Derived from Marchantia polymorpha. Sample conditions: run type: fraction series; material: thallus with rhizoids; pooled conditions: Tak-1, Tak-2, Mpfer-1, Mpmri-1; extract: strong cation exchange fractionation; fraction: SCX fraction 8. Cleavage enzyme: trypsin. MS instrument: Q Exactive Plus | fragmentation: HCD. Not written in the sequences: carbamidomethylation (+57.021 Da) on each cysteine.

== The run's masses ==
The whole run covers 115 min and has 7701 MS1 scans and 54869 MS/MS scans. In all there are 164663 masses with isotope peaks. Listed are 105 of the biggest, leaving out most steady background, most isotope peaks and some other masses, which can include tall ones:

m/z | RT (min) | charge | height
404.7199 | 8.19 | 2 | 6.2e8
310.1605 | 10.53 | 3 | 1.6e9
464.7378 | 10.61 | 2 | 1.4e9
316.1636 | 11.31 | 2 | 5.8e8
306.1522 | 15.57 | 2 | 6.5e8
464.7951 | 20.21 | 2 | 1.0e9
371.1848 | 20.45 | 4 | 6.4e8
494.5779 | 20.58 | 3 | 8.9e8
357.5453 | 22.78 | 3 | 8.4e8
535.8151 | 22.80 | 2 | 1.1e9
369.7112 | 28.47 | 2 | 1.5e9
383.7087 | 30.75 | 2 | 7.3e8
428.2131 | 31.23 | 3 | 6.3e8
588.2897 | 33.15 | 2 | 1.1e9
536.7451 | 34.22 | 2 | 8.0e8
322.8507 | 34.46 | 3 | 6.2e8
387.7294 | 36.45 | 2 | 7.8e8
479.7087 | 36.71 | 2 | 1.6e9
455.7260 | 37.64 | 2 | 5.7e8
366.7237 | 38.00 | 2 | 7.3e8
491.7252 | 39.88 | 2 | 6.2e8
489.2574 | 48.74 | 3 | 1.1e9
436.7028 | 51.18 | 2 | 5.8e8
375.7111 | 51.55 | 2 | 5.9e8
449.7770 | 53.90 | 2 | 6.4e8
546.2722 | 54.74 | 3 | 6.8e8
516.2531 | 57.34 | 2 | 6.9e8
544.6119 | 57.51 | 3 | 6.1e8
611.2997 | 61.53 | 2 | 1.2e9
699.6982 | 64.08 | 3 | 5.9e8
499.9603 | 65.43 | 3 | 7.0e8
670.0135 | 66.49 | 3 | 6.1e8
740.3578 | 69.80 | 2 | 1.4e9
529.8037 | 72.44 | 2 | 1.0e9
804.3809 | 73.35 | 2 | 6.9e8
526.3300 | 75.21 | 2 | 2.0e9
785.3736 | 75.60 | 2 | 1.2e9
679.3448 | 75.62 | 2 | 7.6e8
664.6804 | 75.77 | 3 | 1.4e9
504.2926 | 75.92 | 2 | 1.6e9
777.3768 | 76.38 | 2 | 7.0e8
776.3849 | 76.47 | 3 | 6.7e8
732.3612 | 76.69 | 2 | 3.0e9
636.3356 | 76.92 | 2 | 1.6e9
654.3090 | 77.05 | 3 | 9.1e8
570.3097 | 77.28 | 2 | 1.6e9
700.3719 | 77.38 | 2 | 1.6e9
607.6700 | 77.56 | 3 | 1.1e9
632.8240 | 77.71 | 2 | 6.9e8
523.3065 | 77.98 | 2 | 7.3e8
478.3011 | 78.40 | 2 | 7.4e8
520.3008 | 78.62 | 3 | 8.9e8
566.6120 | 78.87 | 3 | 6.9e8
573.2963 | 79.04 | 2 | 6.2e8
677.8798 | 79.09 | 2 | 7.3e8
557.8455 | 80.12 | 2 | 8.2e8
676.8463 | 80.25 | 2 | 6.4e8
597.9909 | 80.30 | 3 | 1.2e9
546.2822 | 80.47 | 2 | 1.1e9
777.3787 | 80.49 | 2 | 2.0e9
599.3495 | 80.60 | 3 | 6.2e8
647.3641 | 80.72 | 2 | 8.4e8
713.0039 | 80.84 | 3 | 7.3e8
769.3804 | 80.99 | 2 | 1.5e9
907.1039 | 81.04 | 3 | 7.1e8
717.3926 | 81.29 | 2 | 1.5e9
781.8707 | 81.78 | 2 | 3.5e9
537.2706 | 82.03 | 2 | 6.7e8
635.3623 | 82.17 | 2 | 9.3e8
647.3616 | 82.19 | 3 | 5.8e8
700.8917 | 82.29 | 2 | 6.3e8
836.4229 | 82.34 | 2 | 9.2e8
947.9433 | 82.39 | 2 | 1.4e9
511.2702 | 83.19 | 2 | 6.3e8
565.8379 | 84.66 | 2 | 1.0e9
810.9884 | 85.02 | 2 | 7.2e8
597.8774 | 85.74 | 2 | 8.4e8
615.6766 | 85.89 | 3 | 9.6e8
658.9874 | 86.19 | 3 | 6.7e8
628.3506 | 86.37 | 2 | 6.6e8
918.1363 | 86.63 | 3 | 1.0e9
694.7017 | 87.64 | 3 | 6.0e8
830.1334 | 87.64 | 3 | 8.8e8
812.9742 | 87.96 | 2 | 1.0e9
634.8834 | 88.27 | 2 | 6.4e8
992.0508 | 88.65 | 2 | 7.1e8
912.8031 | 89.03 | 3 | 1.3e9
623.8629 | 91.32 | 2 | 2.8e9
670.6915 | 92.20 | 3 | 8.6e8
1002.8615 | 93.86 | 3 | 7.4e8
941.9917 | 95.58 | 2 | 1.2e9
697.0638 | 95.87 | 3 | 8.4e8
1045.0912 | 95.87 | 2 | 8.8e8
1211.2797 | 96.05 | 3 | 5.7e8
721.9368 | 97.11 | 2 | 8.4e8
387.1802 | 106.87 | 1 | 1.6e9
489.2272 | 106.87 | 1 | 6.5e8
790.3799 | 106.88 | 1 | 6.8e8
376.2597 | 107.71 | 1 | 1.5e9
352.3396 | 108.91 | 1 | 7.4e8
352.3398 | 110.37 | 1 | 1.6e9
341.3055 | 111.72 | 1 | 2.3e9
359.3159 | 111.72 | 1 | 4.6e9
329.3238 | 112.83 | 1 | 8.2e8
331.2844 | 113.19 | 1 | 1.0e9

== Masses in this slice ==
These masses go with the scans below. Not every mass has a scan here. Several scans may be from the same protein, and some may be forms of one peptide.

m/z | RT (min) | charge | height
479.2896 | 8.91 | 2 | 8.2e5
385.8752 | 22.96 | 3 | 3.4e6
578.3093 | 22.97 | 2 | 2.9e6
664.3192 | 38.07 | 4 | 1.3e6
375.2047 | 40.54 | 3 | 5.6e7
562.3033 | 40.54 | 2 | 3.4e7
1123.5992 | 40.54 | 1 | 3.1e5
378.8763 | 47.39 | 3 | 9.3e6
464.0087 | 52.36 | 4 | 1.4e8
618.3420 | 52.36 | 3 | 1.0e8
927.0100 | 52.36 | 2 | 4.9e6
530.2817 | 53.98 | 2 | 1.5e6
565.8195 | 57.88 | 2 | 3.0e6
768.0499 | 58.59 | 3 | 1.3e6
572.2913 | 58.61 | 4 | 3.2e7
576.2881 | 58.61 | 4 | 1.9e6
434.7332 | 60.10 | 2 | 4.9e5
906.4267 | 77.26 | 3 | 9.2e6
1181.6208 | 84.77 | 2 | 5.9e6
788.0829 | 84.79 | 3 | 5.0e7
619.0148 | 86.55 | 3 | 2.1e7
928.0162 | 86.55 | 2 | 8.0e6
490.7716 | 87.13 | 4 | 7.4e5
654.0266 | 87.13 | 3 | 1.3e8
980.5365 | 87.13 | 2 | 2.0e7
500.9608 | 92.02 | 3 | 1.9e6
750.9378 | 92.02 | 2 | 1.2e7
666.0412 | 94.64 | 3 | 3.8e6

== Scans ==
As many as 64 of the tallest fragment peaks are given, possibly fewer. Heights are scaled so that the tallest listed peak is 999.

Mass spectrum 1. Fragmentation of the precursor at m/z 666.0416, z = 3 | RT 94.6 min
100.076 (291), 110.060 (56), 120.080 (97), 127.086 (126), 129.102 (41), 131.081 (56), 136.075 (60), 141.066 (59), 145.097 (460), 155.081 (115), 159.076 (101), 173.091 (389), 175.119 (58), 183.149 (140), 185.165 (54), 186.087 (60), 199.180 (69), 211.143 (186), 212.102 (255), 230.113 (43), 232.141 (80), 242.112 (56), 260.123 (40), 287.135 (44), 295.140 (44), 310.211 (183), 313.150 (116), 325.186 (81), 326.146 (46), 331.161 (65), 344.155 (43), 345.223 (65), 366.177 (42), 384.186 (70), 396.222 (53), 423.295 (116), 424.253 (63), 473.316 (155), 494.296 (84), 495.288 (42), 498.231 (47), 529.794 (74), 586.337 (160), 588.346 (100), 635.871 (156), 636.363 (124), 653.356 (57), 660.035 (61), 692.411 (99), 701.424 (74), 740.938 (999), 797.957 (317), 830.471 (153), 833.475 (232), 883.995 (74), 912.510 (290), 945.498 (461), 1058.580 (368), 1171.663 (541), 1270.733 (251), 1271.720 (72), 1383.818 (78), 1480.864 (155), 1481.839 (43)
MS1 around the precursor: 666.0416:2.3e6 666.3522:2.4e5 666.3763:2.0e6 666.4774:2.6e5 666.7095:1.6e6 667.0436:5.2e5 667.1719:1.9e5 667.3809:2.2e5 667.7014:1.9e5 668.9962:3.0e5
ID: ATGTANPLVLIDEIDKLGR
Estimated probability: 99%
Source protein: Lon protease homolog, mitochondrial (AXG93_1200s1460, A0A176WK88)
Fragment assignments: 131.081 is int TG-CO, 141.066 is int TG-H2O, 145.097 is a2, 155.081 is b2-H2O, 159.076 is int TG, 173.091 is b2, 175.119 is y1, 183.149 is int PL-CO, 186.087 is int AN, 211.143 is int PL, 212.102 is b3-H2O, 230.113 is b3, 232.141 is y2, 242.112 is int TGT-H2O, 260.123 is int TGT, 287.135 is int TAN, 310.211 is int PLV, 313.150 is b4-H2O, 325.186 is int NPL, 331.161 is b4, 344.155 is int GTAN, 345.223 is y3, 384.186 is b5-H2O, 396.222 is int ANPL, 423.295 is int PLVL, 424.253 is int NPLV, 473.316 is y4, 498.231 is b6-H2O, 529.794 is y9^2, 586.337 is y10^2, 588.346 is y5, 635.871 is y11^2, 660.035 is precursor-H2O^3, 692.411 is y12^2, 701.424 is y6, 740.938 is y13^2, 797.957 is y14^2, 830.471 is y7, 833.475 is y15^2, 883.995 is y16^2, 912.510 is y17^2, 945.498 is y8, 1058.580 is y9, 1171.663 is y10, 1270.733 is y11, 1383.818 is y12, 1480.864 is y13

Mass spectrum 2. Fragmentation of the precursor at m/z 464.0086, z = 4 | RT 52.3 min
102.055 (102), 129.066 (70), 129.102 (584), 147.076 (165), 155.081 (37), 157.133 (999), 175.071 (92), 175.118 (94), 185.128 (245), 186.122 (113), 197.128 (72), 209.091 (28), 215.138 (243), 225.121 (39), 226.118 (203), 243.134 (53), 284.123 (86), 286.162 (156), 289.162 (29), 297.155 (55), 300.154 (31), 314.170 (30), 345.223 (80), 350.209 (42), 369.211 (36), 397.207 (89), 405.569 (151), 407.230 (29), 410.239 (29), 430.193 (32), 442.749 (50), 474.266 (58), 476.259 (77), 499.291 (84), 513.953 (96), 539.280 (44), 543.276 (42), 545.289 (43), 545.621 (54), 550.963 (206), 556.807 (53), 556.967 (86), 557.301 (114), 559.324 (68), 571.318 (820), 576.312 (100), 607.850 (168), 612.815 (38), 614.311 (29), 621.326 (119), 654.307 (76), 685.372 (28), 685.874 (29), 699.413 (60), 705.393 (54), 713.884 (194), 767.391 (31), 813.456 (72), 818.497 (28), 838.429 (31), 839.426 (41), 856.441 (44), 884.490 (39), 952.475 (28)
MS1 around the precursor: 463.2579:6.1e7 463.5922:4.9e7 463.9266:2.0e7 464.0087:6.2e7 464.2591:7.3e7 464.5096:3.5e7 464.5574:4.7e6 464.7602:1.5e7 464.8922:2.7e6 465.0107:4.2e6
ID: AIELGKEDLANKPEAVR
Estimated probability: 99%
Source protein: Elongation factor Ts, mitochondrial (EFTS, A0A176WAV9)
Fragment assignments: 102.055 is E immonium, 157.133 is a2, 175.118 is y1, 185.128 is b2, 186.122 is int GK, 215.138 is int IE-CO, 225.121 is int IE-H2O, 243.134 is int IE, 286.162 is y5^2, 300.154 is int ELG, 314.170 is b3, 345.223 is y3, 350.209 is y6^2, 397.207 is int PEAV, 407.230 is y7^2, 430.193 is int GKED, 442.749 is y8^2, 474.266 is y4, 476.259 is y13^3, 499.291 is y9^2, 513.953 is y14^3, 556.807 is y10^2, 556.967 is y15^3, 557.301 is y15^3 isotope, 571.318 is y5, 612.815 is y11-NH3^2, 621.326 is y11^2, 685.372 is y12^2, 685.874 is y12^2 isotope, 699.413 is y6, 713.884 is y13^2, 813.456 is y7, 838.429 is b8-H2O, 856.441 is b8, 884.490 is y8

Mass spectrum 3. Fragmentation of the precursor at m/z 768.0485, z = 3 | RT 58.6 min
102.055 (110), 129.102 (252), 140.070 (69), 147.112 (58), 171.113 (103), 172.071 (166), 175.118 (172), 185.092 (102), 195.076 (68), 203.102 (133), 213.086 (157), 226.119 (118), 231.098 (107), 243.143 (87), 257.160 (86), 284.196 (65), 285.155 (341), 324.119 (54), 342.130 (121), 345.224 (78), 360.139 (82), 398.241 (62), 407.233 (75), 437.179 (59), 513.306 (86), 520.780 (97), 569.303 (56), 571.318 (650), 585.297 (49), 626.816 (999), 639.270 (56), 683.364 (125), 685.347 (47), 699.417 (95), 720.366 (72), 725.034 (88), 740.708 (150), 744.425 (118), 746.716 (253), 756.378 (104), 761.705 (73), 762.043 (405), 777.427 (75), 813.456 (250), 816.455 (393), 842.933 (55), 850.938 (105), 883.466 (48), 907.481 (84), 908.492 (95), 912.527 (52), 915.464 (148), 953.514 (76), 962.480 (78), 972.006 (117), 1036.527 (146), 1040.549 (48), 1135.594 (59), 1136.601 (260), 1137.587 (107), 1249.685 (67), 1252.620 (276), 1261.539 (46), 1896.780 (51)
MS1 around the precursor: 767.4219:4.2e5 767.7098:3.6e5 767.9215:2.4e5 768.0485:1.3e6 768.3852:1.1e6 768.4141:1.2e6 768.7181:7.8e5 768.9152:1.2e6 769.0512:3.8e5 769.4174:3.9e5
ID: ETELEM[Oxidation]QREDLVNKPEAVR
Estimated probability: 99%
Source protein: Elongation factor Ts, mitochondrial (EFTS, A0A176WAV9)
Fragment assignments: 102.055 is a1, 175.118 is y1, 203.102 is a2, 213.086 is b2-H2O, 231.098 is b2, 257.160 is y2-NH3, 342.130 is b3-H2O, 345.224 is y3, 360.139 is b3, 407.233 is y7^2, 513.306 is y9^2, 571.318 is y5, 639.270 is b10^2, 699.417 is y6, 725.034 is y18^3, 746.716 is precursor-CH4SO^3, 762.043 is precursor-H2O^3, 777.427 is y13^2, 813.456 is y7, 850.938 is y14^2, 883.466 is y15-CH4SO^2, 912.527 is y8, 915.464 is y15^2, 972.006 is y16^2, 1036.527 is y17^2

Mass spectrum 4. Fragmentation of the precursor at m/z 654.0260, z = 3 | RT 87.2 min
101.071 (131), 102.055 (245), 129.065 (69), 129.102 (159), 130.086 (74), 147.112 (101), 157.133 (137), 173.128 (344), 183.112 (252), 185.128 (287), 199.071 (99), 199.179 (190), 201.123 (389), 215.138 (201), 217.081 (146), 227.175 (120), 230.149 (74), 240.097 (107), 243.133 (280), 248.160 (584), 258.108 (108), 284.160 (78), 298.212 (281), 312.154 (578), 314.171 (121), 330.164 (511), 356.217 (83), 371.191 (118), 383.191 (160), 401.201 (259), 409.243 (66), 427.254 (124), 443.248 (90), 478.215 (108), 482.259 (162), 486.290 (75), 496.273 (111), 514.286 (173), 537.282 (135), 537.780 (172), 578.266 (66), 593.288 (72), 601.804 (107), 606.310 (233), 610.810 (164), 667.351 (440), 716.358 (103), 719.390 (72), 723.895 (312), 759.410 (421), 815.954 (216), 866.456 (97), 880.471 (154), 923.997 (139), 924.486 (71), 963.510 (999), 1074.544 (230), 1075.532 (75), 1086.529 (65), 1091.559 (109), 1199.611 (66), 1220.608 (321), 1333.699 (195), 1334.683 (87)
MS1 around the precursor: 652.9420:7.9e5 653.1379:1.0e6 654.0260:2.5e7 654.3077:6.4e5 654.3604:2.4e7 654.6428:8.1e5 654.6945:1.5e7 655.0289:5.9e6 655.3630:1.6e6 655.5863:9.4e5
ID: LSELALLEQPFIKDDTK
Estimated probability: 99%
Source protein: Elongation factor Ts, mitochondrial (EFTS, A0A176WAV9)
Fragment assignments: 101.071 is Q immonium, 102.055 is E immonium, 129.102 is y1-H2O, 130.086 is y1-NH3, 147.112 is y1, 157.133 is int LA-CO, 173.128 is a2, 183.112 is b2-H2O, 185.128 is int LA, 199.071 is int SE-H2O, 199.179 is int LL-CO, 201.123 is b2, 215.138 is int EL-CO, 217.081 is int SE, 227.175 is int LL, 230.149 is y2-H2O, 240.097 is int EQ-H2O, 243.133 is int EL, 248.160 is y2, 258.108 is int EQ, 298.212 is int LAL, 312.154 is b3-H2O, 314.171 is int ELA, 330.164 is b3, 356.217 is int LLE, 371.191 is int LEQ, 401.201 is int SELA, 427.254 is int ELAL, 443.248 is b4, 478.215 is y4, 482.259 is y8^2, 486.290 is a5, 496.273 is b5-H2O, 514.286 is b5, 537.282 is y9-H2O^2, 537.780 is y9-NH3^2, 601.804 is y10-H2O^2, 606.310 is y5, 610.810 is y10^2, 667.351 is y11^2, 716.358 is int PFIKDD, 719.390 is y6, 723.895 is y12^2, 759.410 is y13^2, 815.954 is y14^2, 866.456 is y7, 880.471 is y15^2, 923.997 is y16^2, 963.510 is y8, 1074.544 is y9-NH3, 1091.559 is y9, 1220.608 is y10, 1333.699 is y11

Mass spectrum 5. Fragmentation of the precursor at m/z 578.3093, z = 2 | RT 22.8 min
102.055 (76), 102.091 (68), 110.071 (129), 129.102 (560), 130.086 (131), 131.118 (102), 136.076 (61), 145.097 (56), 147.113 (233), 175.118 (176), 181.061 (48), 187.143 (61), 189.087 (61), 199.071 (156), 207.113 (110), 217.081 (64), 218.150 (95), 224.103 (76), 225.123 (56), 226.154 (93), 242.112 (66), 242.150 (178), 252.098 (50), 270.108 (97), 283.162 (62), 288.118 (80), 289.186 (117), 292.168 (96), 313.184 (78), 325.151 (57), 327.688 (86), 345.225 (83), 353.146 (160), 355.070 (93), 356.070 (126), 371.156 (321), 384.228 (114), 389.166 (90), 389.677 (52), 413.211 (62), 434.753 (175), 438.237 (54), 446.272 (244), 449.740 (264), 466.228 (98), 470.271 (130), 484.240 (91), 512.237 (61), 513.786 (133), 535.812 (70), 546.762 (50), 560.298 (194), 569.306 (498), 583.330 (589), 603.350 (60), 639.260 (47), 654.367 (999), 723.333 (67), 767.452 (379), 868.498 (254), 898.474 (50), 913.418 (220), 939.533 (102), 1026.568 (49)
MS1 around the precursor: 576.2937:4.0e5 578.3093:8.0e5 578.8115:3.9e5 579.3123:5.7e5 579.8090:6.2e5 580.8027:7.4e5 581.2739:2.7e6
ID: ESATIAHTVAR
Estimated probability: 99%
Source protein: Lon protease homolog, mitochondrial (AXG93_1200s1460, A0A176WK88)
Fragment assignments: 102.055 is a1, 110.071 is H immonium, 175.118 is y1, 189.087 is a2, 199.071 is b2-H2O, 217.081 is b2, 270.108 is b3-H2O, 283.162 is y5-H2O^2, 288.118 is b3, 292.168 is y5^2, 327.688 is y6^2, 345.225 is y3, 371.156 is b4-H2O, 384.228 is y7^2, 389.166 is b4, 434.753 is y8^2, 446.272 is y4, 470.271 is y9^2, 484.240 is b5-H2O, 513.786 is y10^2, 569.306 is precursor-H2O^2, 583.330 is y5, 654.367 is y6, 767.452 is y7, 868.498 is y8, 939.533 is y9, 1026.568 is y10

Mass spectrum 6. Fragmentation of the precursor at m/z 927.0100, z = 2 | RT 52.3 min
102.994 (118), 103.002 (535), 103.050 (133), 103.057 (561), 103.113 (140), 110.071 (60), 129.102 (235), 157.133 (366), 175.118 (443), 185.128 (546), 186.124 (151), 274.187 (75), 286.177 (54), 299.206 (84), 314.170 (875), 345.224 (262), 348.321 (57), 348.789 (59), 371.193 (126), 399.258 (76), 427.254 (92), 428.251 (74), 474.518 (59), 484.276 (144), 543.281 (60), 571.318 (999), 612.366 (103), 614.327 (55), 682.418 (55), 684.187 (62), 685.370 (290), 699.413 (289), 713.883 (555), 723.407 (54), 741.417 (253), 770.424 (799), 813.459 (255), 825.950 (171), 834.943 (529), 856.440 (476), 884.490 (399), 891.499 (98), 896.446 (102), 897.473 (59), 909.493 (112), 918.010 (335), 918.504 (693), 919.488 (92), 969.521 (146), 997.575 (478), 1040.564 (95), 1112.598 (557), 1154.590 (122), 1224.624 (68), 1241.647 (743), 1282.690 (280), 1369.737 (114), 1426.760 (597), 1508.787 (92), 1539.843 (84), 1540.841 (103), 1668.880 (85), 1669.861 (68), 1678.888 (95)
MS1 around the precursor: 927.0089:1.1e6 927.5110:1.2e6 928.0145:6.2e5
The same neutral mass as scan 2, at another charge and at about the same time. Recurring here: scan 2's y1, y3, y5, y6, y7, y8, y12^2 and y13^2.
ID: AIELGKEDLANKPEAVR
Estimated probability: 99%
Source protein: Elongation factor Ts, mitochondrial (EFTS, A0A176WAV9)
Fragment assignments: 157.133 is a2, 175.118 is y1, 185.128 is b2, 186.124 is int GK, 274.187 is y2, 286.177 is a3, 299.206 is int LGK, 314.170 is b3, 345.224 is y3, 399.258 is a4, 427.254 is b4, 428.251 is int ELGK, 484.276 is b5, 571.318 is y5, 612.366 is b6, 685.370 is y12^2, 699.413 is y6, 713.883 is y13^2, 723.407 is b7-H2O, 741.417 is b7, 770.424 is y14^2, 813.459 is y7, 825.950 is y15-H2O^2, 834.943 is y15^2, 856.440 is b8, 884.490 is y8, 891.499 is y16^2, 918.010 is precursor-H2O^2, 918.504 is precursor-NH3^2, 969.521 is b9, 997.575 is y9, 1040.564 is b10, 1112.598 is y10, 1154.590 is b11, 1224.624 is y11-NH3, 1241.647 is y11, 1282.690 is b12, 1369.737 is y12, 1426.760 is y13, 1508.787 is b14, 1539.843 is y14, 1540.841 is y14 isotope, 1668.880 is y15, 1678.888 is b16

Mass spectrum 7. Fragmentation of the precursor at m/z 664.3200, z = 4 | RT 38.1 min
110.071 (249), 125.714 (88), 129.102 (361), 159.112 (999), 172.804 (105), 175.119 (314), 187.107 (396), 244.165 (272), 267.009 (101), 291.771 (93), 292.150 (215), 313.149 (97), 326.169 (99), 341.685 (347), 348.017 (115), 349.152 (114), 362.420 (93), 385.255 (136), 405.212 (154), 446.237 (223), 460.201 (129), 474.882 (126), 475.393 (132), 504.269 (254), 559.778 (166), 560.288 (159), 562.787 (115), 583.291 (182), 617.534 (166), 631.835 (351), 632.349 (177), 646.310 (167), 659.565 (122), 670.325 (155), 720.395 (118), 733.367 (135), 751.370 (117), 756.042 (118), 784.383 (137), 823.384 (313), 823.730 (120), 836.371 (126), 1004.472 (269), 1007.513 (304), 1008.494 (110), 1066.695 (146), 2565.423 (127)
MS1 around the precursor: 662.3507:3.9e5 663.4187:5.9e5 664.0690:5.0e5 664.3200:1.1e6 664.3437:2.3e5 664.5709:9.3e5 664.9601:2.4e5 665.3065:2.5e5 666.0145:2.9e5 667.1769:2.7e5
ID: SVSDKEPEESTAEKEPVEVHAAER isolated at M+1
Estimated probability: 90%
Source protein: Lon protease homolog, mitochondrial (AXG93_1200s1460, A0A176WK88)
Fragment assignments: 110.071 is H immonium, 159.112 is a2, 175.119 is y1, 187.107 is b2, 292.150 is y5^2, 326.169 is int EPV, 341.685 is y6^2, 446.237 is y4, 460.201 is int SDKE, 504.269 is y9^2, 559.778 is y10-H2O^2, 583.291 is y5, 646.310 is b6, 659.565 is precursor-H2O^4, 1004.472 is y18^2, 1007.513 is y9

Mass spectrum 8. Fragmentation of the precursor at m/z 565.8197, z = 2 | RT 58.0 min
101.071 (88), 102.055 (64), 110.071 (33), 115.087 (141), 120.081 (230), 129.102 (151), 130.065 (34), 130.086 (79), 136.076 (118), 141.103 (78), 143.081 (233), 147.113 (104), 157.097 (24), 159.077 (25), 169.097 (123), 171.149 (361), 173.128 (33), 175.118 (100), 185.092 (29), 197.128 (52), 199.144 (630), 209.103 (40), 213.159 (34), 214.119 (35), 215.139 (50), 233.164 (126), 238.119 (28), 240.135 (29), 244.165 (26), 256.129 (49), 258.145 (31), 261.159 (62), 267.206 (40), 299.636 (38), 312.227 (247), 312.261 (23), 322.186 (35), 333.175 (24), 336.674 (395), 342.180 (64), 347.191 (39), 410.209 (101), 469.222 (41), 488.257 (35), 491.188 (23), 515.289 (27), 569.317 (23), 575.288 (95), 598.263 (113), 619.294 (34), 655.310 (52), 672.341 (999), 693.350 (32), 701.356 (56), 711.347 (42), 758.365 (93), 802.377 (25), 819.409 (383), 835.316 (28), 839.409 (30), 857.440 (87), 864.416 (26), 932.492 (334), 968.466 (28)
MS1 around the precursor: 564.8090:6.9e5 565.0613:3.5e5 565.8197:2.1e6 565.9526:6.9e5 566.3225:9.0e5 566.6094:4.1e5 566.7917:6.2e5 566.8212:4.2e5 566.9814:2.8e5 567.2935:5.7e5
ID: VVIFPSANQR
Estimated probability: 99%
Source protein: Lon protease homolog, mitochondrial (AXG93_1200s1460, A0A176WK88)
Fragment assignments: 101.071 is Q immonium, 120.081 is F immonium, 157.097 is int PS-CO, 159.077 is int SA, 171.149 is a2, 175.118 is y1, 185.092 is int PS, 199.144 is b2, 213.159 is int VI, 233.164 is int IF-CO, 238.119 is int PSA-H2O, 256.129 is int PSA, 261.159 is int IF, 312.227 is b3, 336.674 is y6^2, 410.209 is y7^2, 488.257 is y4, 575.288 is y5, 655.310 is y6-NH3, 672.341 is y6, 802.377 is y7-NH3, 819.409 is y7, 932.492 is y8

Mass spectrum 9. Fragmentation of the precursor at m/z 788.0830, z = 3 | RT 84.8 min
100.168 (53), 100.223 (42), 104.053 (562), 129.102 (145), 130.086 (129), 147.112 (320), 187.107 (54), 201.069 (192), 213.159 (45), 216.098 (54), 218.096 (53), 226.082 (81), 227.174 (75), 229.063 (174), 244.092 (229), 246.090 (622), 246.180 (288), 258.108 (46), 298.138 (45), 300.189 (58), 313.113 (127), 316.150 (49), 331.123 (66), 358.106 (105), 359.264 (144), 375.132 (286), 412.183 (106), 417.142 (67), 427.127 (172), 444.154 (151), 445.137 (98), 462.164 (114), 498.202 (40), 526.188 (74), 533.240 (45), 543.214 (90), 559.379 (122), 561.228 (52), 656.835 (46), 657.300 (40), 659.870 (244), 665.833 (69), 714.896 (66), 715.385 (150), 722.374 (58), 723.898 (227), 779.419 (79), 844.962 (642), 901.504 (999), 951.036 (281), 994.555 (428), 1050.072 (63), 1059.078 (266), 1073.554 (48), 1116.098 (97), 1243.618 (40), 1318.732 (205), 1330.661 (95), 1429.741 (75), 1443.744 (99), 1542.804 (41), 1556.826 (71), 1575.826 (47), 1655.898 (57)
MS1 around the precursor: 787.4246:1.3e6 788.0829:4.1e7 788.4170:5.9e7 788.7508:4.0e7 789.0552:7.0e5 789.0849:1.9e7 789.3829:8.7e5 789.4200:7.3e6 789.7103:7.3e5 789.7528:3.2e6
ID: MNESVLLEQPYIRDDSILVK
Estimated probability: 99%
Source protein: Elongation factor Ts, mitochondrial (EFTS, A0A176WAV9)
Fragment assignments: 104.053 is M immonium, 129.102 is y1-H2O, 130.086 is y1-NH3, 147.112 is y1, 187.107 is int SV, 213.159 is int VL, 216.098 is int NE-CO, 218.096 is a2, 226.082 is int NE-H2O, 227.174 is int LL, 229.063 is b2-NH3, 244.092 is int NE, 246.090 is b2, 246.180 is y2, 258.108 is int EQ, 298.138 is int ESV-H2O, 300.189 is int SVL, 313.113 is int NES-H2O, 316.150 is int ESV, 331.123 is int NES, 358.106 is b3-NH3, 359.264 is y3, 375.132 is b3, 444.154 is b4-H2O, 445.137 is b4-NH3, 462.164 is b4, 533.240 is a5, 559.379 is y5, 561.228 is b5, 659.870 is y11^2, 714.896 is y12-H2O^2, 715.385 is y12-NH3^2, 723.898 is y12^2, 779.419 is y13-H2O^2, 844.962 is y14^2, 901.504 is y15^2, 951.036 is y16^2, 994.555 is y17^2, 1050.072 is y18-H2O^2, 1059.078 is y18^2, 1116.098 is y19^2, 1318.732 is y11, 1575.826 is y13

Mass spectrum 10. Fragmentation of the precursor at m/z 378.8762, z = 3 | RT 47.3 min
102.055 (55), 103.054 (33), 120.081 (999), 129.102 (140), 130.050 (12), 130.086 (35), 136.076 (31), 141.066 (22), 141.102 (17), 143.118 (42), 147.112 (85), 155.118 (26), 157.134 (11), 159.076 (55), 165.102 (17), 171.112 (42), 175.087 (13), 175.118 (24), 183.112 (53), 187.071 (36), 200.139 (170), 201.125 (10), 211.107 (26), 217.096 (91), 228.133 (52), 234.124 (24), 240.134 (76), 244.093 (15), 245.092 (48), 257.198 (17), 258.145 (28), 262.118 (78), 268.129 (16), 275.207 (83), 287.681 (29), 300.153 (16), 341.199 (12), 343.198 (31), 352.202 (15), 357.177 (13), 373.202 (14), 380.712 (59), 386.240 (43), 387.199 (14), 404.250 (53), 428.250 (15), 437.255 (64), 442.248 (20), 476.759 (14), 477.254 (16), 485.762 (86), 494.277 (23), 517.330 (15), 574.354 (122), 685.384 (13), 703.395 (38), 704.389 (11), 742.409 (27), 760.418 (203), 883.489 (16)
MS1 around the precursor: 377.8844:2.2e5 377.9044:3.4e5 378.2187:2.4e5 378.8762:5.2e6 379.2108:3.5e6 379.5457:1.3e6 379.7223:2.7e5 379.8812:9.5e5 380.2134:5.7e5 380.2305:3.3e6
ID: FNLGEGIEKK
Estimated probability: 99%
Source protein: Elongation factor Ts, mitochondrial (EFTS, A0A176WAV9)
Fragment assignments: 102.055 is E immonium, 120.081 is F immonium, 129.102 is y1-H2O, 130.086 is y1-NH3, 143.118 is int LG-CO, 147.112 is y1, 159.076 is int GE-CO, 171.112 is int LG, 187.071 is int GE, 200.139 is int NL-CO, 228.133 is int NL, 234.124 is a2, 240.134 is int EK-H2O, 244.093 is int GEG, 245.092 is b2-NH3, 257.198 is y2-H2O, 258.145 is int EK, 262.118 is b2, 275.207 is y2, 287.681 is y5^2, 300.153 is int LGE, 343.198 is y6-H2O^2, 352.202 is y6^2, 357.177 is int LGEG, 373.202 is precursor-NH3^3, 380.712 is y7^2, 386.240 is y3-H2O, 404.250 is y3, 428.250 is y8-H2O^2, 437.255 is y8^2, 494.277 is y9^2, 517.330 is y4, 574.354 is y5, 685.384 is y6-H2O, 703.395 is y6, 742.409 is y7-H2O, 760.418 is y7

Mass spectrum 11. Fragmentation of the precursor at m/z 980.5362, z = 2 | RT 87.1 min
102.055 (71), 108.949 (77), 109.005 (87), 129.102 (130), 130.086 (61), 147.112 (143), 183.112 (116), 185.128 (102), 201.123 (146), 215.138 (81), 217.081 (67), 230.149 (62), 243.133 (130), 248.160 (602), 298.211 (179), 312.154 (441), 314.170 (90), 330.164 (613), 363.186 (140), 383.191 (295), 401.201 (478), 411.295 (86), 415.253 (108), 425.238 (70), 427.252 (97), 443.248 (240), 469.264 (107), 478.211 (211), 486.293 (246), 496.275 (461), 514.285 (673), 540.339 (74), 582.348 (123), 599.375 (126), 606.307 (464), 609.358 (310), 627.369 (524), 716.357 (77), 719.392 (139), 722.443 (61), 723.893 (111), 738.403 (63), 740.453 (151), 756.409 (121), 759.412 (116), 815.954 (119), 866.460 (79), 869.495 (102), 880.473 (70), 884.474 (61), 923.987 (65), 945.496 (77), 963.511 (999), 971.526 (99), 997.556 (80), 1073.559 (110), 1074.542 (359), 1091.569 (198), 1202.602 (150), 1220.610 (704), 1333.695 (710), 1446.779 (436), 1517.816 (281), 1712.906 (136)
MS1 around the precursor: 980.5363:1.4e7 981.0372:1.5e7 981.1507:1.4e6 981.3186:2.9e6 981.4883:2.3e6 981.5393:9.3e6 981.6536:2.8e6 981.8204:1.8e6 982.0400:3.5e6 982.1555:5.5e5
Same neutral mass as scan 4, at another charge and at about the same time. The peaks in common include scan 4's y9, y10, y11, y12^2, y13^2, y14^2, y15^2 and y16^2.
ID: LSELALLEQPFIKDDTK
Estimated probability: 99%
Source protein: Elongation factor Ts, mitochondrial (EFTS, A0A176WAV9)
Fragment assignments: 102.055 is E immonium, 129.102 is y1-H2O, 130.086 is y1-NH3, 147.112 is y1, 183.112 is b2-H2O, 185.128 is int LA, 201.123 is b2, 215.138 is int EL-CO, 217.081 is int SE, 230.149 is y2-H2O, 243.133 is int EL, 248.160 is y2, 298.211 is int LAL, 312.154 is b3-H2O, 314.170 is int ELA, 330.164 is b3, 363.186 is y3, 401.201 is int SELA, 411.295 is int LALL, 415.253 is a4, 425.238 is b4-H2O, 427.252 is int ELAL, 443.248 is b4, 478.211 is y4, 486.293 is a5, 496.275 is b5-H2O, 514.285 is b5, 599.375 is a6, 606.307 is y5, 609.358 is b6-H2O, 627.369 is b6, 716.357 is int PFIKDD, 719.392 is y6, 722.443 is b7-H2O, 723.893 is y12^2, 740.453 is b7, 759.412 is y13^2, 815.954 is y14^2, 866.460 is y7, 869.495 is b8, 880.473 is y15^2, 923.987 is y16^2, 945.496 is y8-H2O, 963.511 is y8, 971.526 is precursor-H2O^2, 997.556 is b9, 1073.559 is y9-H2O, 1074.542 is y9-NH3, 1091.569 is y9, 1202.602 is y10-H2O, 1220.610 is y10, 1333.695 is y11, 1446.779 is y12, 1517.816 is y13, 1712.906 is b15

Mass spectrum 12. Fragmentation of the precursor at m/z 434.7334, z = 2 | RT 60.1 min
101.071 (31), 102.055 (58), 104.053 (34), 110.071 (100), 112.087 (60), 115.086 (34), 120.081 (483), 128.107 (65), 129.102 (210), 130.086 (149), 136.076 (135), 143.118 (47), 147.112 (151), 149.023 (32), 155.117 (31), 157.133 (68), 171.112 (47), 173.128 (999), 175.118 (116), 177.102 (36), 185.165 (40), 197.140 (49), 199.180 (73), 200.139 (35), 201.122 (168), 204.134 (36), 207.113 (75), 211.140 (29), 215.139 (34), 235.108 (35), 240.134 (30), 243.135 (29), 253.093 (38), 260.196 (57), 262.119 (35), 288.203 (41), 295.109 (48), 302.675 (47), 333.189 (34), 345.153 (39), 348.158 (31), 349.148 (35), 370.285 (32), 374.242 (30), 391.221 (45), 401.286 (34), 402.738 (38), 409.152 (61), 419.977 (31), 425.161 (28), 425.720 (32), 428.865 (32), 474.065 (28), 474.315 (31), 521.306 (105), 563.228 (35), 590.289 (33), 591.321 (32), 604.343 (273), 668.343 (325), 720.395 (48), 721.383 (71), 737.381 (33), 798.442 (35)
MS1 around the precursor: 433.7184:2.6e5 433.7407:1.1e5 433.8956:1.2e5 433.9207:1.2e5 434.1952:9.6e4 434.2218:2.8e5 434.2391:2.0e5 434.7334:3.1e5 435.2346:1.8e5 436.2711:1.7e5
ID: SIM[Oxidation]FNLK
Estimated probability: 99%
Source protein: TFIIS central domain-containing protein (AXG93_2035s1080, A0A176VPZ9)
Fragment assignments: 104.053 is M immonium, 120.081 is F immonium, 129.102 is y1-H2O, 130.086 is y1-NH3, 147.112 is y1, 173.128 is a2, 201.122 is b2, 260.196 is y2, 262.119 is int FN, 295.109 is int M[Oxidation]F, 348.158 is b3, 374.242 is y3, 391.221 is y6^2, 409.152 is int M[Oxidation]FN, 425.720 is precursor-H2O^2, 521.306 is y4, 604.343 is y5-CH4SO, 668.343 is y5

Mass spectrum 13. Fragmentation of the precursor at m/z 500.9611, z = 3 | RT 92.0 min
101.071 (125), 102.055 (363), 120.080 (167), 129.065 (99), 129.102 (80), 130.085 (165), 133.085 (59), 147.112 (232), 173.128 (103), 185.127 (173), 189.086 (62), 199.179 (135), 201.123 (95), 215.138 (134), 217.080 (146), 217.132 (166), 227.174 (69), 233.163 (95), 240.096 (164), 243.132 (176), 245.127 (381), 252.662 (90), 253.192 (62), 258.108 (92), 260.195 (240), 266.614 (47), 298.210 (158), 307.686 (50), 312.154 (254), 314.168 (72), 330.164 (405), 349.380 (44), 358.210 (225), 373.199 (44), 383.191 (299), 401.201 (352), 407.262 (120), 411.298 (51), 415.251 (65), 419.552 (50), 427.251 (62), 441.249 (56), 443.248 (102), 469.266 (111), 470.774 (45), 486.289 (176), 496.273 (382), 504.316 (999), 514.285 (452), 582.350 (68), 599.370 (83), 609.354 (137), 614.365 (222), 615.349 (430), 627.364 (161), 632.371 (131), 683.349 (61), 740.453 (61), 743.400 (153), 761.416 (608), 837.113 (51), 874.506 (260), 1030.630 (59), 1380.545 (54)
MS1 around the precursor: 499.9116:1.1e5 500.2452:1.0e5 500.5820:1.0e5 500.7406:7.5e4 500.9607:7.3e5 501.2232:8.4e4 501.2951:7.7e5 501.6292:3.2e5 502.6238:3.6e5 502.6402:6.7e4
Compared with scan 4, this peptide measures about 459.19 Da lighter. The peaks in common include that scan's b2, b3, b4, b5 and y1. Shifted by that mass, divided by the ion's charge: that scan's y6 to 260.195 (y2 here), y7 to 407.262 (y3 here), y8 to 504.316 (y4 here), y8^2 to 252.662 (y4^2 here), y9 to 632.371 (y5 here).
ID: LSELALLEQPFIK
Estimated probability: 99%
Source protein: Elongation factor Ts, mitochondrial (EFTS, A0A176WAV9)
Fragment assignments: 101.071 is Q immonium, 102.055 is E immonium, 120.080 is F immonium, 129.102 is y1-H2O, 130.085 is y1-NH3, 147.112 is y1, 173.128 is a2, 185.127 is int LA, 189.086 is int SE-CO, 199.179 is int LL-CO, 201.123 is b2, 215.138 is int EL-CO, 217.080 is int SE, 217.132 is int PF-CO, 227.174 is int LL, 240.096 is int EQ-H2O, 243.132 is int EL, 245.127 is int PF, 252.662 is y4^2, 258.108 is int EQ, 260.195 is y2, 298.210 is int LAL, 312.154 is b3-H2O, 314.168 is int ELA, 330.164 is b3, 358.210 is int PFI, 401.201 is int SELA, 407.262 is y3, 411.298 is int LALL, 415.251 is a4, 427.251 is int ELAL, 443.248 is b4, 486.289 is a5, 496.273 is b5-H2O, 504.316 is y4, 514.285 is b5, 599.370 is a6, 609.354 is b6-H2O, 615.349 is y5-NH3, 627.364 is b6, 632.371 is y5, 740.453 is b7, 743.400 is y6-H2O, 761.416 is y6, 874.506 is y7

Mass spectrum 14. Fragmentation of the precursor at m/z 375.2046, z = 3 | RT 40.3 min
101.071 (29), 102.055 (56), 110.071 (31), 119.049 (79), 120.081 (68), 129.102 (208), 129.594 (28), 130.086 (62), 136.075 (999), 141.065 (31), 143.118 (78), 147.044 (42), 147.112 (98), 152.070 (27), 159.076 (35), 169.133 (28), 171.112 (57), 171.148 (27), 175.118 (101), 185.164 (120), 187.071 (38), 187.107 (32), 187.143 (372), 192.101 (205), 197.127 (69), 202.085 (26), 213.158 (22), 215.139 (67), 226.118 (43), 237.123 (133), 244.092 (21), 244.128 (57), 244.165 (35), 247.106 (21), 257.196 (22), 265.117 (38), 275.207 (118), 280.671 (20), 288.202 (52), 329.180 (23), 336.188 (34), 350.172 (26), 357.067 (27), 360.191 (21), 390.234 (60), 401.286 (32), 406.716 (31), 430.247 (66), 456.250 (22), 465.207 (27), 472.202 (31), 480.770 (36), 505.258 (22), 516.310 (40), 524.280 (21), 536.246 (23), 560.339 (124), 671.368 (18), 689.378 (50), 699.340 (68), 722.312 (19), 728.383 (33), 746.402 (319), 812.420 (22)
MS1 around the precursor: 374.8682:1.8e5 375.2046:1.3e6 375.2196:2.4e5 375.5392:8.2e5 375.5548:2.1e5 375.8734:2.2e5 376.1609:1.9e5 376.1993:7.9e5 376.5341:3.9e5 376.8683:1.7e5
ID: YTLGEGLDKK
Estimated probability: 99%
Source protein: Elongation factor Ts, mitochondrial (EFTS, A0A176WAV9)
Fragment assignments: 102.055 is E immonium, 129.102 is y1-H2O, 129.594 is y2-NH3^2, 130.086 is y1-NH3, 136.075 is Y immonium, 143.118 is int LG-CO, 147.112 is y1, 159.076 is int GE-CO, 171.112 is int LG, 187.071 is int GE, 187.107 is y3-NH3^2, 187.143 is int TL-CO, 197.127 is int TL-H2O, 215.139 is int TL, 237.123 is a2, 244.092 is int GEG, 244.128 is int DK, 247.106 is b2-H2O, 257.196 is y2-H2O, 265.117 is b2, 275.207 is y2, 280.671 is y5^2, 336.188 is y6-H2O^2, 360.191 is b3-H2O, 390.234 is y3, 430.247 is y8^2, 480.770 is y9^2, 560.339 is y5, 671.368 is y6-H2O, 689.378 is y6, 746.402 is y7

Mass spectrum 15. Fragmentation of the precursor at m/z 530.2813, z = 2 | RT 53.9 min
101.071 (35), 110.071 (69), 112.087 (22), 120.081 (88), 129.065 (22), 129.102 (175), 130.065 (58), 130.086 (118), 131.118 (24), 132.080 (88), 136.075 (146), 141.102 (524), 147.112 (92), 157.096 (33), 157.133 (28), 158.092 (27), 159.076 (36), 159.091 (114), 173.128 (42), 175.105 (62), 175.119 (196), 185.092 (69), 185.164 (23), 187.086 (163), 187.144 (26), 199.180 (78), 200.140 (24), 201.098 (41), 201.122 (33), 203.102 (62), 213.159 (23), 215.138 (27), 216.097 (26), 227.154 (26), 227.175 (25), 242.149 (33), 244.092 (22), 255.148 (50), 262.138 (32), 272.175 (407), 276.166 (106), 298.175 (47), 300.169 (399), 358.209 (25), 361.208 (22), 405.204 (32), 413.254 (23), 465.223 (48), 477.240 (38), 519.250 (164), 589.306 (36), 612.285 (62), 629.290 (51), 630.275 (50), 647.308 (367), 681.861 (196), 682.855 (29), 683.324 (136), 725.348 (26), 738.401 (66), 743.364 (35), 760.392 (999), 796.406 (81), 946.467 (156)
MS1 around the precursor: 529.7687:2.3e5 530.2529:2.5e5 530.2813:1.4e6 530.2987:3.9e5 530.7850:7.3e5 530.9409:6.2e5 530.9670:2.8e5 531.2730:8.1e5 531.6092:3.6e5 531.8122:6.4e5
ID: LWLQNETR
Estimated probability: 99%
Source protein: protein-serine/threonine phosphatase (AXG93_2779s1160, A0A176W3E7)
Fragment assignments: 101.071 is Q immonium, 112.087 is R-NH3 immonium, 158.092 is y1-NH3, 159.091 is W immonium, 175.119 is y1, 216.097 is int NE-CO, 242.149 is int LQ, 244.092 is int NE, 272.175 is a2, 276.166 is y2, 300.169 is b2, 405.204 is y3, 413.254 is b3, 465.223 is y7-NH3^2, 519.250 is y4, 647.308 is y5, 743.364 is y6-NH3, 760.392 is y6, 946.467 is y7

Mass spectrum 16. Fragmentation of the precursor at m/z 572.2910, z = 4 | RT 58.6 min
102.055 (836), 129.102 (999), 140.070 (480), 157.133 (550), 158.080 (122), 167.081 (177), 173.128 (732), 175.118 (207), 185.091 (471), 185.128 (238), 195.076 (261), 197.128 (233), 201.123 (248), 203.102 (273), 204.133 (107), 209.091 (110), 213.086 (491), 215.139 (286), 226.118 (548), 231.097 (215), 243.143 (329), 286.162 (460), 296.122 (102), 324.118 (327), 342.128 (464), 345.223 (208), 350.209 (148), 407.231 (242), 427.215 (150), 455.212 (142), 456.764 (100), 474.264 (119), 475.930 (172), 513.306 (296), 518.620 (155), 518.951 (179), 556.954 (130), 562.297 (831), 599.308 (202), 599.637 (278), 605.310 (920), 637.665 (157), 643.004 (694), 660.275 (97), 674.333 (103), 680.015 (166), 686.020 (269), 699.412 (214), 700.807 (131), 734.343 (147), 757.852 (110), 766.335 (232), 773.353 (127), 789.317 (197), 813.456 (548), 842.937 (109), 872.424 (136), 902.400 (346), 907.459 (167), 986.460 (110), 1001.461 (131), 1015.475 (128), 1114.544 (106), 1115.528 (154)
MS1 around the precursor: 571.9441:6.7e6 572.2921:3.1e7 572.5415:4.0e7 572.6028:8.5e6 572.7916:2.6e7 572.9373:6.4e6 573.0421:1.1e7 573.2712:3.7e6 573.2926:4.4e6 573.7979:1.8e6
Relative to scan 3, this peptide measures about 15.99 Da lighter. The peaks in common include that scan's b2, y1, y3, y6, y7, y7^2 and y9^2. Shifted by that mass, divided by the ion's charge: that scan's y14^2 to 842.937, y15^2 to 907.459.
ID: ETELEMQREDLVNKPEAVR
Estimated probability: 99%
Source protein: Elongation factor Ts, mitochondrial (EFTS, A0A176WAV9)
Fragment assignments: 102.055 is a1, 175.118 is y1, 203.102 is a2, 213.086 is b2-H2O, 231.097 is b2, 243.143 is int NK, 286.162 is y5^2, 342.128 is b3-H2O, 345.223 is y3, 350.209 is y6^2, 407.231 is y7^2, 455.212 is b4-H2O, 456.764 is y8^2, 474.264 is y4, 475.930 is y12^3, 513.306 is y9^2, 518.620 is y13^3, 518.951 is y13^3 isotope, 562.297 is y14^3, 605.310 is y15^3, 643.004 is y16^3, 686.020 is y17^3, 699.412 is y6, 813.456 is y7, 842.937 is y14^2, 907.459 is y15^2

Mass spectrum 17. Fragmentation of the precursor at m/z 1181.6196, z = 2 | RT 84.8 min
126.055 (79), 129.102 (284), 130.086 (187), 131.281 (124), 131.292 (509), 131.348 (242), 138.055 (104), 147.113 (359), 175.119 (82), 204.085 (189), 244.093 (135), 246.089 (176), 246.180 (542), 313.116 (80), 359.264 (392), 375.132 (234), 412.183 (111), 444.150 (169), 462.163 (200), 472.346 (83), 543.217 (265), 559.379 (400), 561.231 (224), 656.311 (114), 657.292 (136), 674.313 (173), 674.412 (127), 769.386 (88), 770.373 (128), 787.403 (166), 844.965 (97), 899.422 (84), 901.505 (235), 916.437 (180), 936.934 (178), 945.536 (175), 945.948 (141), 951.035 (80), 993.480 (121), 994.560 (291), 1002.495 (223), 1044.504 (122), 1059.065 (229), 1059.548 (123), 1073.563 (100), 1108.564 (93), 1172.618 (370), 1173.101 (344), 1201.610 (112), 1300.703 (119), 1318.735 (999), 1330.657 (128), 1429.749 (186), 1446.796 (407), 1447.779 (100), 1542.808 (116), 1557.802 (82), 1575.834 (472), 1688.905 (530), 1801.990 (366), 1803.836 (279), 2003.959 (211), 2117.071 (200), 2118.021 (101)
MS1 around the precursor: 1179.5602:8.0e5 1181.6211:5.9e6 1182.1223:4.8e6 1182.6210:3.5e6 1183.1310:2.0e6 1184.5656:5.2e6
The same neutral mass as scan 9, at another charge and at about the same time. Recurring here: that scan's y5, y11, y13, y14^2, y15^2, y16^2, y17^2 and y18^2.
ID: MNESVLLEQPYIRDDSILVK
Estimated probability: 99%
Source protein: Elongation factor Ts, mitochondrial (EFTS, A0A176WAV9)
Fragment assignments: 129.102 is y1-H2O, 130.086 is y1-NH3, 147.113 is y1, 244.093 is int NE, 246.089 is b2, 246.180 is y2, 359.264 is y3, 375.132 is b3, 444.150 is b4-H2O, 462.163 is b4, 472.346 is y4, 543.217 is b5-H2O, 559.379 is y5, 561.231 is b5, 656.311 is b6-H2O, 657.292 is b6-NH3, 674.313 is b6, 674.412 is y6, 769.386 is b7-H2O, 770.373 is b7-NH3, 787.403 is b7, 844.965 is y14^2, 899.422 is b8-NH3, 901.505 is y15^2, 916.437 is b8, 936.934 is b16-H2O^2, 945.536 is y8, 945.948 is b16^2, 951.035 is y16^2, 993.480 is b17-H2O^2, 994.560 is y17^2, 1002.495 is b17^2, 1044.504 is b9, 1059.065 is y18^2, 1108.564 is b19^2, 1172.618 is precursor-H2O^2, 1173.101 is precursor-NH3^2, 1300.703 is y11-H2O, 1318.735 is y11, 1429.749 is y12-NH3, 1446.796 is y12, 1557.802 is y13-H2O, 1575.834 is y13, 1688.905 is y14, 1801.990 is y15, 1803.836 is b15, 2003.959 is b17, 2117.071 is b18

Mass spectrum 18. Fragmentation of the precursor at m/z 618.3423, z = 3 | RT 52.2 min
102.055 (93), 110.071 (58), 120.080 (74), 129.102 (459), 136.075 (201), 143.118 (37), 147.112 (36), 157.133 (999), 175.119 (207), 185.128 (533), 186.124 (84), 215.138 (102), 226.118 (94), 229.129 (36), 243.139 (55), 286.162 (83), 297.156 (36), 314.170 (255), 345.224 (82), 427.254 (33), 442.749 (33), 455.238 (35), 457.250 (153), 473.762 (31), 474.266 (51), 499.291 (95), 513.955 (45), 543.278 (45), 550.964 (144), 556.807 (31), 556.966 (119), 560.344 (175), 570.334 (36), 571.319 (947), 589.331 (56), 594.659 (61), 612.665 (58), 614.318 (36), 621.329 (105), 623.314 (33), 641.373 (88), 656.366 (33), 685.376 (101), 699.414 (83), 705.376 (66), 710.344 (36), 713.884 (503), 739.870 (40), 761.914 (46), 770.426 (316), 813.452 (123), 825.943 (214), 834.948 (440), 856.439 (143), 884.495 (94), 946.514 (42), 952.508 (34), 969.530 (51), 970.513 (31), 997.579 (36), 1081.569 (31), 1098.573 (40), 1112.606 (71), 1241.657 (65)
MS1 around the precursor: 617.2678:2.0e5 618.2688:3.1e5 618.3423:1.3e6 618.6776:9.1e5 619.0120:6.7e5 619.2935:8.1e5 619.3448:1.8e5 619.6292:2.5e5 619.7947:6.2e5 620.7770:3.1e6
The same neutral mass as scan 2, in a different charge state and at about the same time. The peaks in common include scan 2's y8^2, y9^2, y10^2, y11^2, y12^2, y13^2, y14^3 and y15^3.
ID: AIELGKEDLANKPEAVR
Estimated probability: 99%
Source protein: Elongation factor Ts, mitochondrial (EFTS, A0A176WAV9)
Fragment assignments: 102.055 is E immonium, 157.133 is a2, 175.119 is y1, 185.128 is b2, 186.124 is int GK, 286.162 is y5^2, 314.170 is b3, 345.224 is y3, 427.254 is b4, 442.749 is y8^2, 474.266 is y4, 499.291 is y9^2, 513.955 is y14^3, 556.807 is y10^2, 556.966 is y15^3, 571.319 is y5, 594.659 is y16^3, 612.665 is precursor-NH3^3, 621.329 is y11^2, 685.376 is y12^2, 699.414 is y6, 705.376 is y13-NH3^2, 713.884 is y13^2, 761.914 is y14-NH3^2, 770.426 is y14^2, 813.452 is y7, 825.943 is y15-H2O^2, 834.948 is y15^2, 856.439 is b8, 884.495 is y8, 952.508 is b9-NH3, 969.530 is b9, 997.579 is y9, 1112.606 is y10, 1241.657 is y11

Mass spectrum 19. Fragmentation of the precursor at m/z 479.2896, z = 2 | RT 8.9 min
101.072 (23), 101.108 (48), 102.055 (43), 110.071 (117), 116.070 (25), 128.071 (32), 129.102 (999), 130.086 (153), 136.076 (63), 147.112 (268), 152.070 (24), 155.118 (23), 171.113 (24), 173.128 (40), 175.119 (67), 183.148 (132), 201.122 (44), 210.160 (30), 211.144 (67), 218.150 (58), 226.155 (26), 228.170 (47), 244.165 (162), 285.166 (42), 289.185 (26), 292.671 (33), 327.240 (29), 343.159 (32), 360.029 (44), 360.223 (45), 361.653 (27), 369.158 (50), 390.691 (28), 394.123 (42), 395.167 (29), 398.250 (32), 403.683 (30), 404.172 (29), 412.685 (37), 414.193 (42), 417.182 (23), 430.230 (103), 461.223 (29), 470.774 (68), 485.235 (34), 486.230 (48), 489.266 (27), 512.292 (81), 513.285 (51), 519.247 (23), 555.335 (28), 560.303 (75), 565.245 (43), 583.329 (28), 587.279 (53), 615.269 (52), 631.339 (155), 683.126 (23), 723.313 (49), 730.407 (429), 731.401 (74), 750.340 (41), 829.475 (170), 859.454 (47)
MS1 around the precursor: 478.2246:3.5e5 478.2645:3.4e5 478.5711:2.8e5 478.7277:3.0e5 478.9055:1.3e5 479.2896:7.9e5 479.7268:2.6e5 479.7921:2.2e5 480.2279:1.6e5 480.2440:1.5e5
ID: KVVAAEAAAK
Estimated probability: 99%
Source protein: TFIIS central domain-containing protein (AXG93_2035s1080, A0A176VPZ9)
Fragment assignments: 101.108 is a1, 102.055 is E immonium, 129.102 is y1-H2O, 130.086 is y1-NH3, 147.112 is y1, 201.122 is y2-NH3, 210.160 is b2-H2O, 211.144 is b2-NH3, 218.150 is y2, 226.155 is b5-H2O^2, 228.170 is b2, 289.185 is y3, 327.240 is b3, 343.159 is int AAEA, 360.223 is y4, 470.774 is precursor-NH3^2, 489.266 is y5, 560.303 is y6, 631.339 is y7, 730.407 is y8, 829.475 is y9

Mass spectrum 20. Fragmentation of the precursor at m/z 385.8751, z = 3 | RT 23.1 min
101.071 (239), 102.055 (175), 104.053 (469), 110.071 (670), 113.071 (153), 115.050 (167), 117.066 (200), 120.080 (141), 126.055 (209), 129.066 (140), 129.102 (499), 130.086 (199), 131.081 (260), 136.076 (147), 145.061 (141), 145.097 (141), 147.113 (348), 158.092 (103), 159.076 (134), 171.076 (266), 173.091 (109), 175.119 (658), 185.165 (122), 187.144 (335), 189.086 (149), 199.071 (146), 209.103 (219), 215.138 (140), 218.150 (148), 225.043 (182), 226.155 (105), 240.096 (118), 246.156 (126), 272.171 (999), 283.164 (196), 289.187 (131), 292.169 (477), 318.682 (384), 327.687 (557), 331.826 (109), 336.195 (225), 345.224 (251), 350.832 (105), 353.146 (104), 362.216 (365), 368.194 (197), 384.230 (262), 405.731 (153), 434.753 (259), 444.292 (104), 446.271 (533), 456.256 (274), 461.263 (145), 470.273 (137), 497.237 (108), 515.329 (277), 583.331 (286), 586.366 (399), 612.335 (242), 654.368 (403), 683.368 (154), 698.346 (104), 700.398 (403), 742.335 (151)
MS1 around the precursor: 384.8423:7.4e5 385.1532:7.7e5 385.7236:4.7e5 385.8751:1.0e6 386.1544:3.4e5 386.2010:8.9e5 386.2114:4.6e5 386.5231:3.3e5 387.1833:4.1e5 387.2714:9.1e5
Same neutral mass as scan 5, in a different charge state and at about the same time. Recurring here: scan 5's y4, y5, y5^2, y6, y6^2, y7^2, y8^2 and y9^2.
ID: ESATIAHTVAR
Estimated probability: 99%
Source protein: Lon protease homolog, mitochondrial (AXG93_1200s1460, A0A176WK88)
Fragment assignments: 102.055 is a1, 110.071 is H immonium, 158.092 is y1-NH3, 175.119 is y1, 189.086 is a2, 199.071 is b2-H2O, 246.156 is y2, 283.164 is y5-H2O^2, 292.169 is y5^2, 318.682 is y6-H2O^2, 327.687 is y6^2, 345.224 is y3, 384.230 is y7^2, 434.753 is y8^2, 446.271 is y4, 461.263 is y9-H2O^2, 470.273 is y9^2, 583.331 is y5, 654.368 is y6

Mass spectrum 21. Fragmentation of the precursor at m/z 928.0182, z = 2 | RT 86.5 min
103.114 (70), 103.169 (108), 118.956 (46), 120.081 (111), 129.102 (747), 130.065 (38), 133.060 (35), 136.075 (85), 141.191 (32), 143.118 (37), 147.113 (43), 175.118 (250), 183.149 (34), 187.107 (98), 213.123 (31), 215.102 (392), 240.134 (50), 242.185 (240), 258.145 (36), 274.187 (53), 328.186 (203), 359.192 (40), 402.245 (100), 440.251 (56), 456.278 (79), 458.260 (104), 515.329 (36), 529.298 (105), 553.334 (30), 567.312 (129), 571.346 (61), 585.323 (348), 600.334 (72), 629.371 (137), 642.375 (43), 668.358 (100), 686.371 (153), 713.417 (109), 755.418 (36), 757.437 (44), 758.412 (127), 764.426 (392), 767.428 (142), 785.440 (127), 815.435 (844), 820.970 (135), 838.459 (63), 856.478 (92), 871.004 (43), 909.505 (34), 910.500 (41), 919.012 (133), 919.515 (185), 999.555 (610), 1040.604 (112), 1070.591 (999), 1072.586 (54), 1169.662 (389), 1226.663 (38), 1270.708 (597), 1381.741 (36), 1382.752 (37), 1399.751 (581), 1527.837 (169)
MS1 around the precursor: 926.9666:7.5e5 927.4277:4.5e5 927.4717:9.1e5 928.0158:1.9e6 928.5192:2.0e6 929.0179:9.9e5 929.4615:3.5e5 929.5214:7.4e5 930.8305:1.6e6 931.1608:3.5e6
ID: DVIKETVAALGENIQVR
Estimated probability: 99%
Source protein: Elongation factor Ts, mitochondrial (EFTS, A0A176WAV9)
Fragment assignments: 175.118 is y1, 187.107 is a2, 215.102 is b2, 240.134 is int KE-H2O, 242.185 is int IK, 258.145 is int KE, 274.187 is y2, 328.186 is b3, 359.192 is int KET, 402.245 is y3, 456.278 is b4, 458.260 is int KETV, 515.329 is y4, 567.312 is b5-H2O, 585.323 is b5, 629.371 is y5, 668.358 is b6-H2O, 686.371 is b6, 755.418 is y14-H2O^2, 758.412 is y6, 764.426 is y14^2, 767.428 is b7-H2O, 785.440 is b7, 815.435 is y7, 820.970 is y15^2, 838.459 is b8-H2O, 856.478 is b8, 909.505 is b9-H2O, 919.012 is precursor-H2O^2, 919.515 is precursor-H2O^2 isotope, 999.555 is y9, 1040.604 is b10, 1070.591 is y10, 1169.662 is y11, 1226.663 is b12, 1270.708 is y12, 1381.741 is y13-H2O, 1382.752 is y13-H2O isotope, 1399.751 is y13, 1527.837 is y14

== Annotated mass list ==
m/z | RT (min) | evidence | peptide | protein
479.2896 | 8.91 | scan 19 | KVVAAEAAAK | TFIIS central domain-containing protein (A0A176VPZ9)
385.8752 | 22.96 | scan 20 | ESATIAHTVAR | Lon protease homolog, mitochondrial (A0A176WK88)
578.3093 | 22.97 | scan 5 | ESATIAHTVAR | Lon protease homolog, mitochondrial (A0A176WK88)
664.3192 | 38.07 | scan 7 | SVSDKEPEESTAEKEPVEVHAAER isolated at M+1 | Lon protease homolog, mitochondrial (A0A176WK88)
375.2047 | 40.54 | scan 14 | YTLGEGLDKK | EFTS
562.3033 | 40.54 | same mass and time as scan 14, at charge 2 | YTLGEGLDKK | EFTS
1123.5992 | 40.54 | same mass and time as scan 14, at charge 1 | YTLGEGLDKK | EFTS
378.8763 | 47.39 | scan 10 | FNLGEGIEKK | EFTS
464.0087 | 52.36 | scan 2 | AIELGKEDLANKPEAVR | EFTS
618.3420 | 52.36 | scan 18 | AIELGKEDLANKPEAVR | EFTS
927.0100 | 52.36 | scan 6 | AIELGKEDLANKPEAVR | EFTS
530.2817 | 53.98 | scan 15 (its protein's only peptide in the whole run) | LWLQNETR | protein-serine/threonine phosphatase (A0A176W3E7) (rests on one peptide)
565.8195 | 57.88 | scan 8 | VVIFPSANQR | Lon protease homolog, mitochondrial (A0A176WK88)
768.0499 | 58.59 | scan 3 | ETELEM[Oxidation]QREDLVNKPEAVR | EFTS
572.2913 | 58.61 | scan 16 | ETELEMQREDLVNKPEAVR | EFTS
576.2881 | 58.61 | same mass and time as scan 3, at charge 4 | ETELEM[Oxidation]QREDLVNKPEAVR | EFTS
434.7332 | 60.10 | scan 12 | SIM[Oxidation]FNLK | TFIIS central domain-containing protein (A0A176VPZ9)
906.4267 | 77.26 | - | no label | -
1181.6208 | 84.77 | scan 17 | MNESVLLEQPYIRDDSILVK | EFTS
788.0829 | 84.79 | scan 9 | MNESVLLEQPYIRDDSILVK | EFTS
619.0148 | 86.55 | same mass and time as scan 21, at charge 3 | DVIKETVAALGENIQVR | EFTS
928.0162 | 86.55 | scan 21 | DVIKETVAALGENIQVR | EFTS
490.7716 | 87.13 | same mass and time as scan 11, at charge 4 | LSELALLEQPFIKDDTK | EFTS
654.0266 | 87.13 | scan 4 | LSELALLEQPFIKDDTK | EFTS
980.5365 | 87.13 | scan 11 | LSELALLEQPFIKDDTK | EFTS
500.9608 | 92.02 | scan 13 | LSELALLEQPFIK | EFTS
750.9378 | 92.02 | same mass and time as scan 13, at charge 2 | LSELALLEQPFIK | EFTS
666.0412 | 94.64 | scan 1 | ATGTANPLVLIDEIDKLGR | Lon protease homolog, mitochondrial (A0A176WK88)

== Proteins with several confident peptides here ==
- Scans 1, 5, 7, 8 and 20: 4 peptides of Lon protease homolog, mitochondrial (AXG93_1200s1460, A0A176WK88). These scans cover residues 131-154, 617-635, 913-923 and 1010-1019 of its 1082 residues.
- Scans 2, 3, 4, 6, 9, 10, 11, 13, 14, 16, 17, 18 and 21: 8 peptides of Elongation factor Ts, mitochondrial (EFTS, A0A176WAV9). These scans cover residues 1107-1125, 1137-1156, 1178-1187, 1362-1378, 1390-1406, 1410-1426 and 1431-1440 of its 1456 residues.
- Scans 12 and 19: 2 peptides of TFIIS central domain-containing protein (AXG93_2035s1080, A0A176VPZ9). These scans cover residues 163-172 and 326-332 of its 434 residues.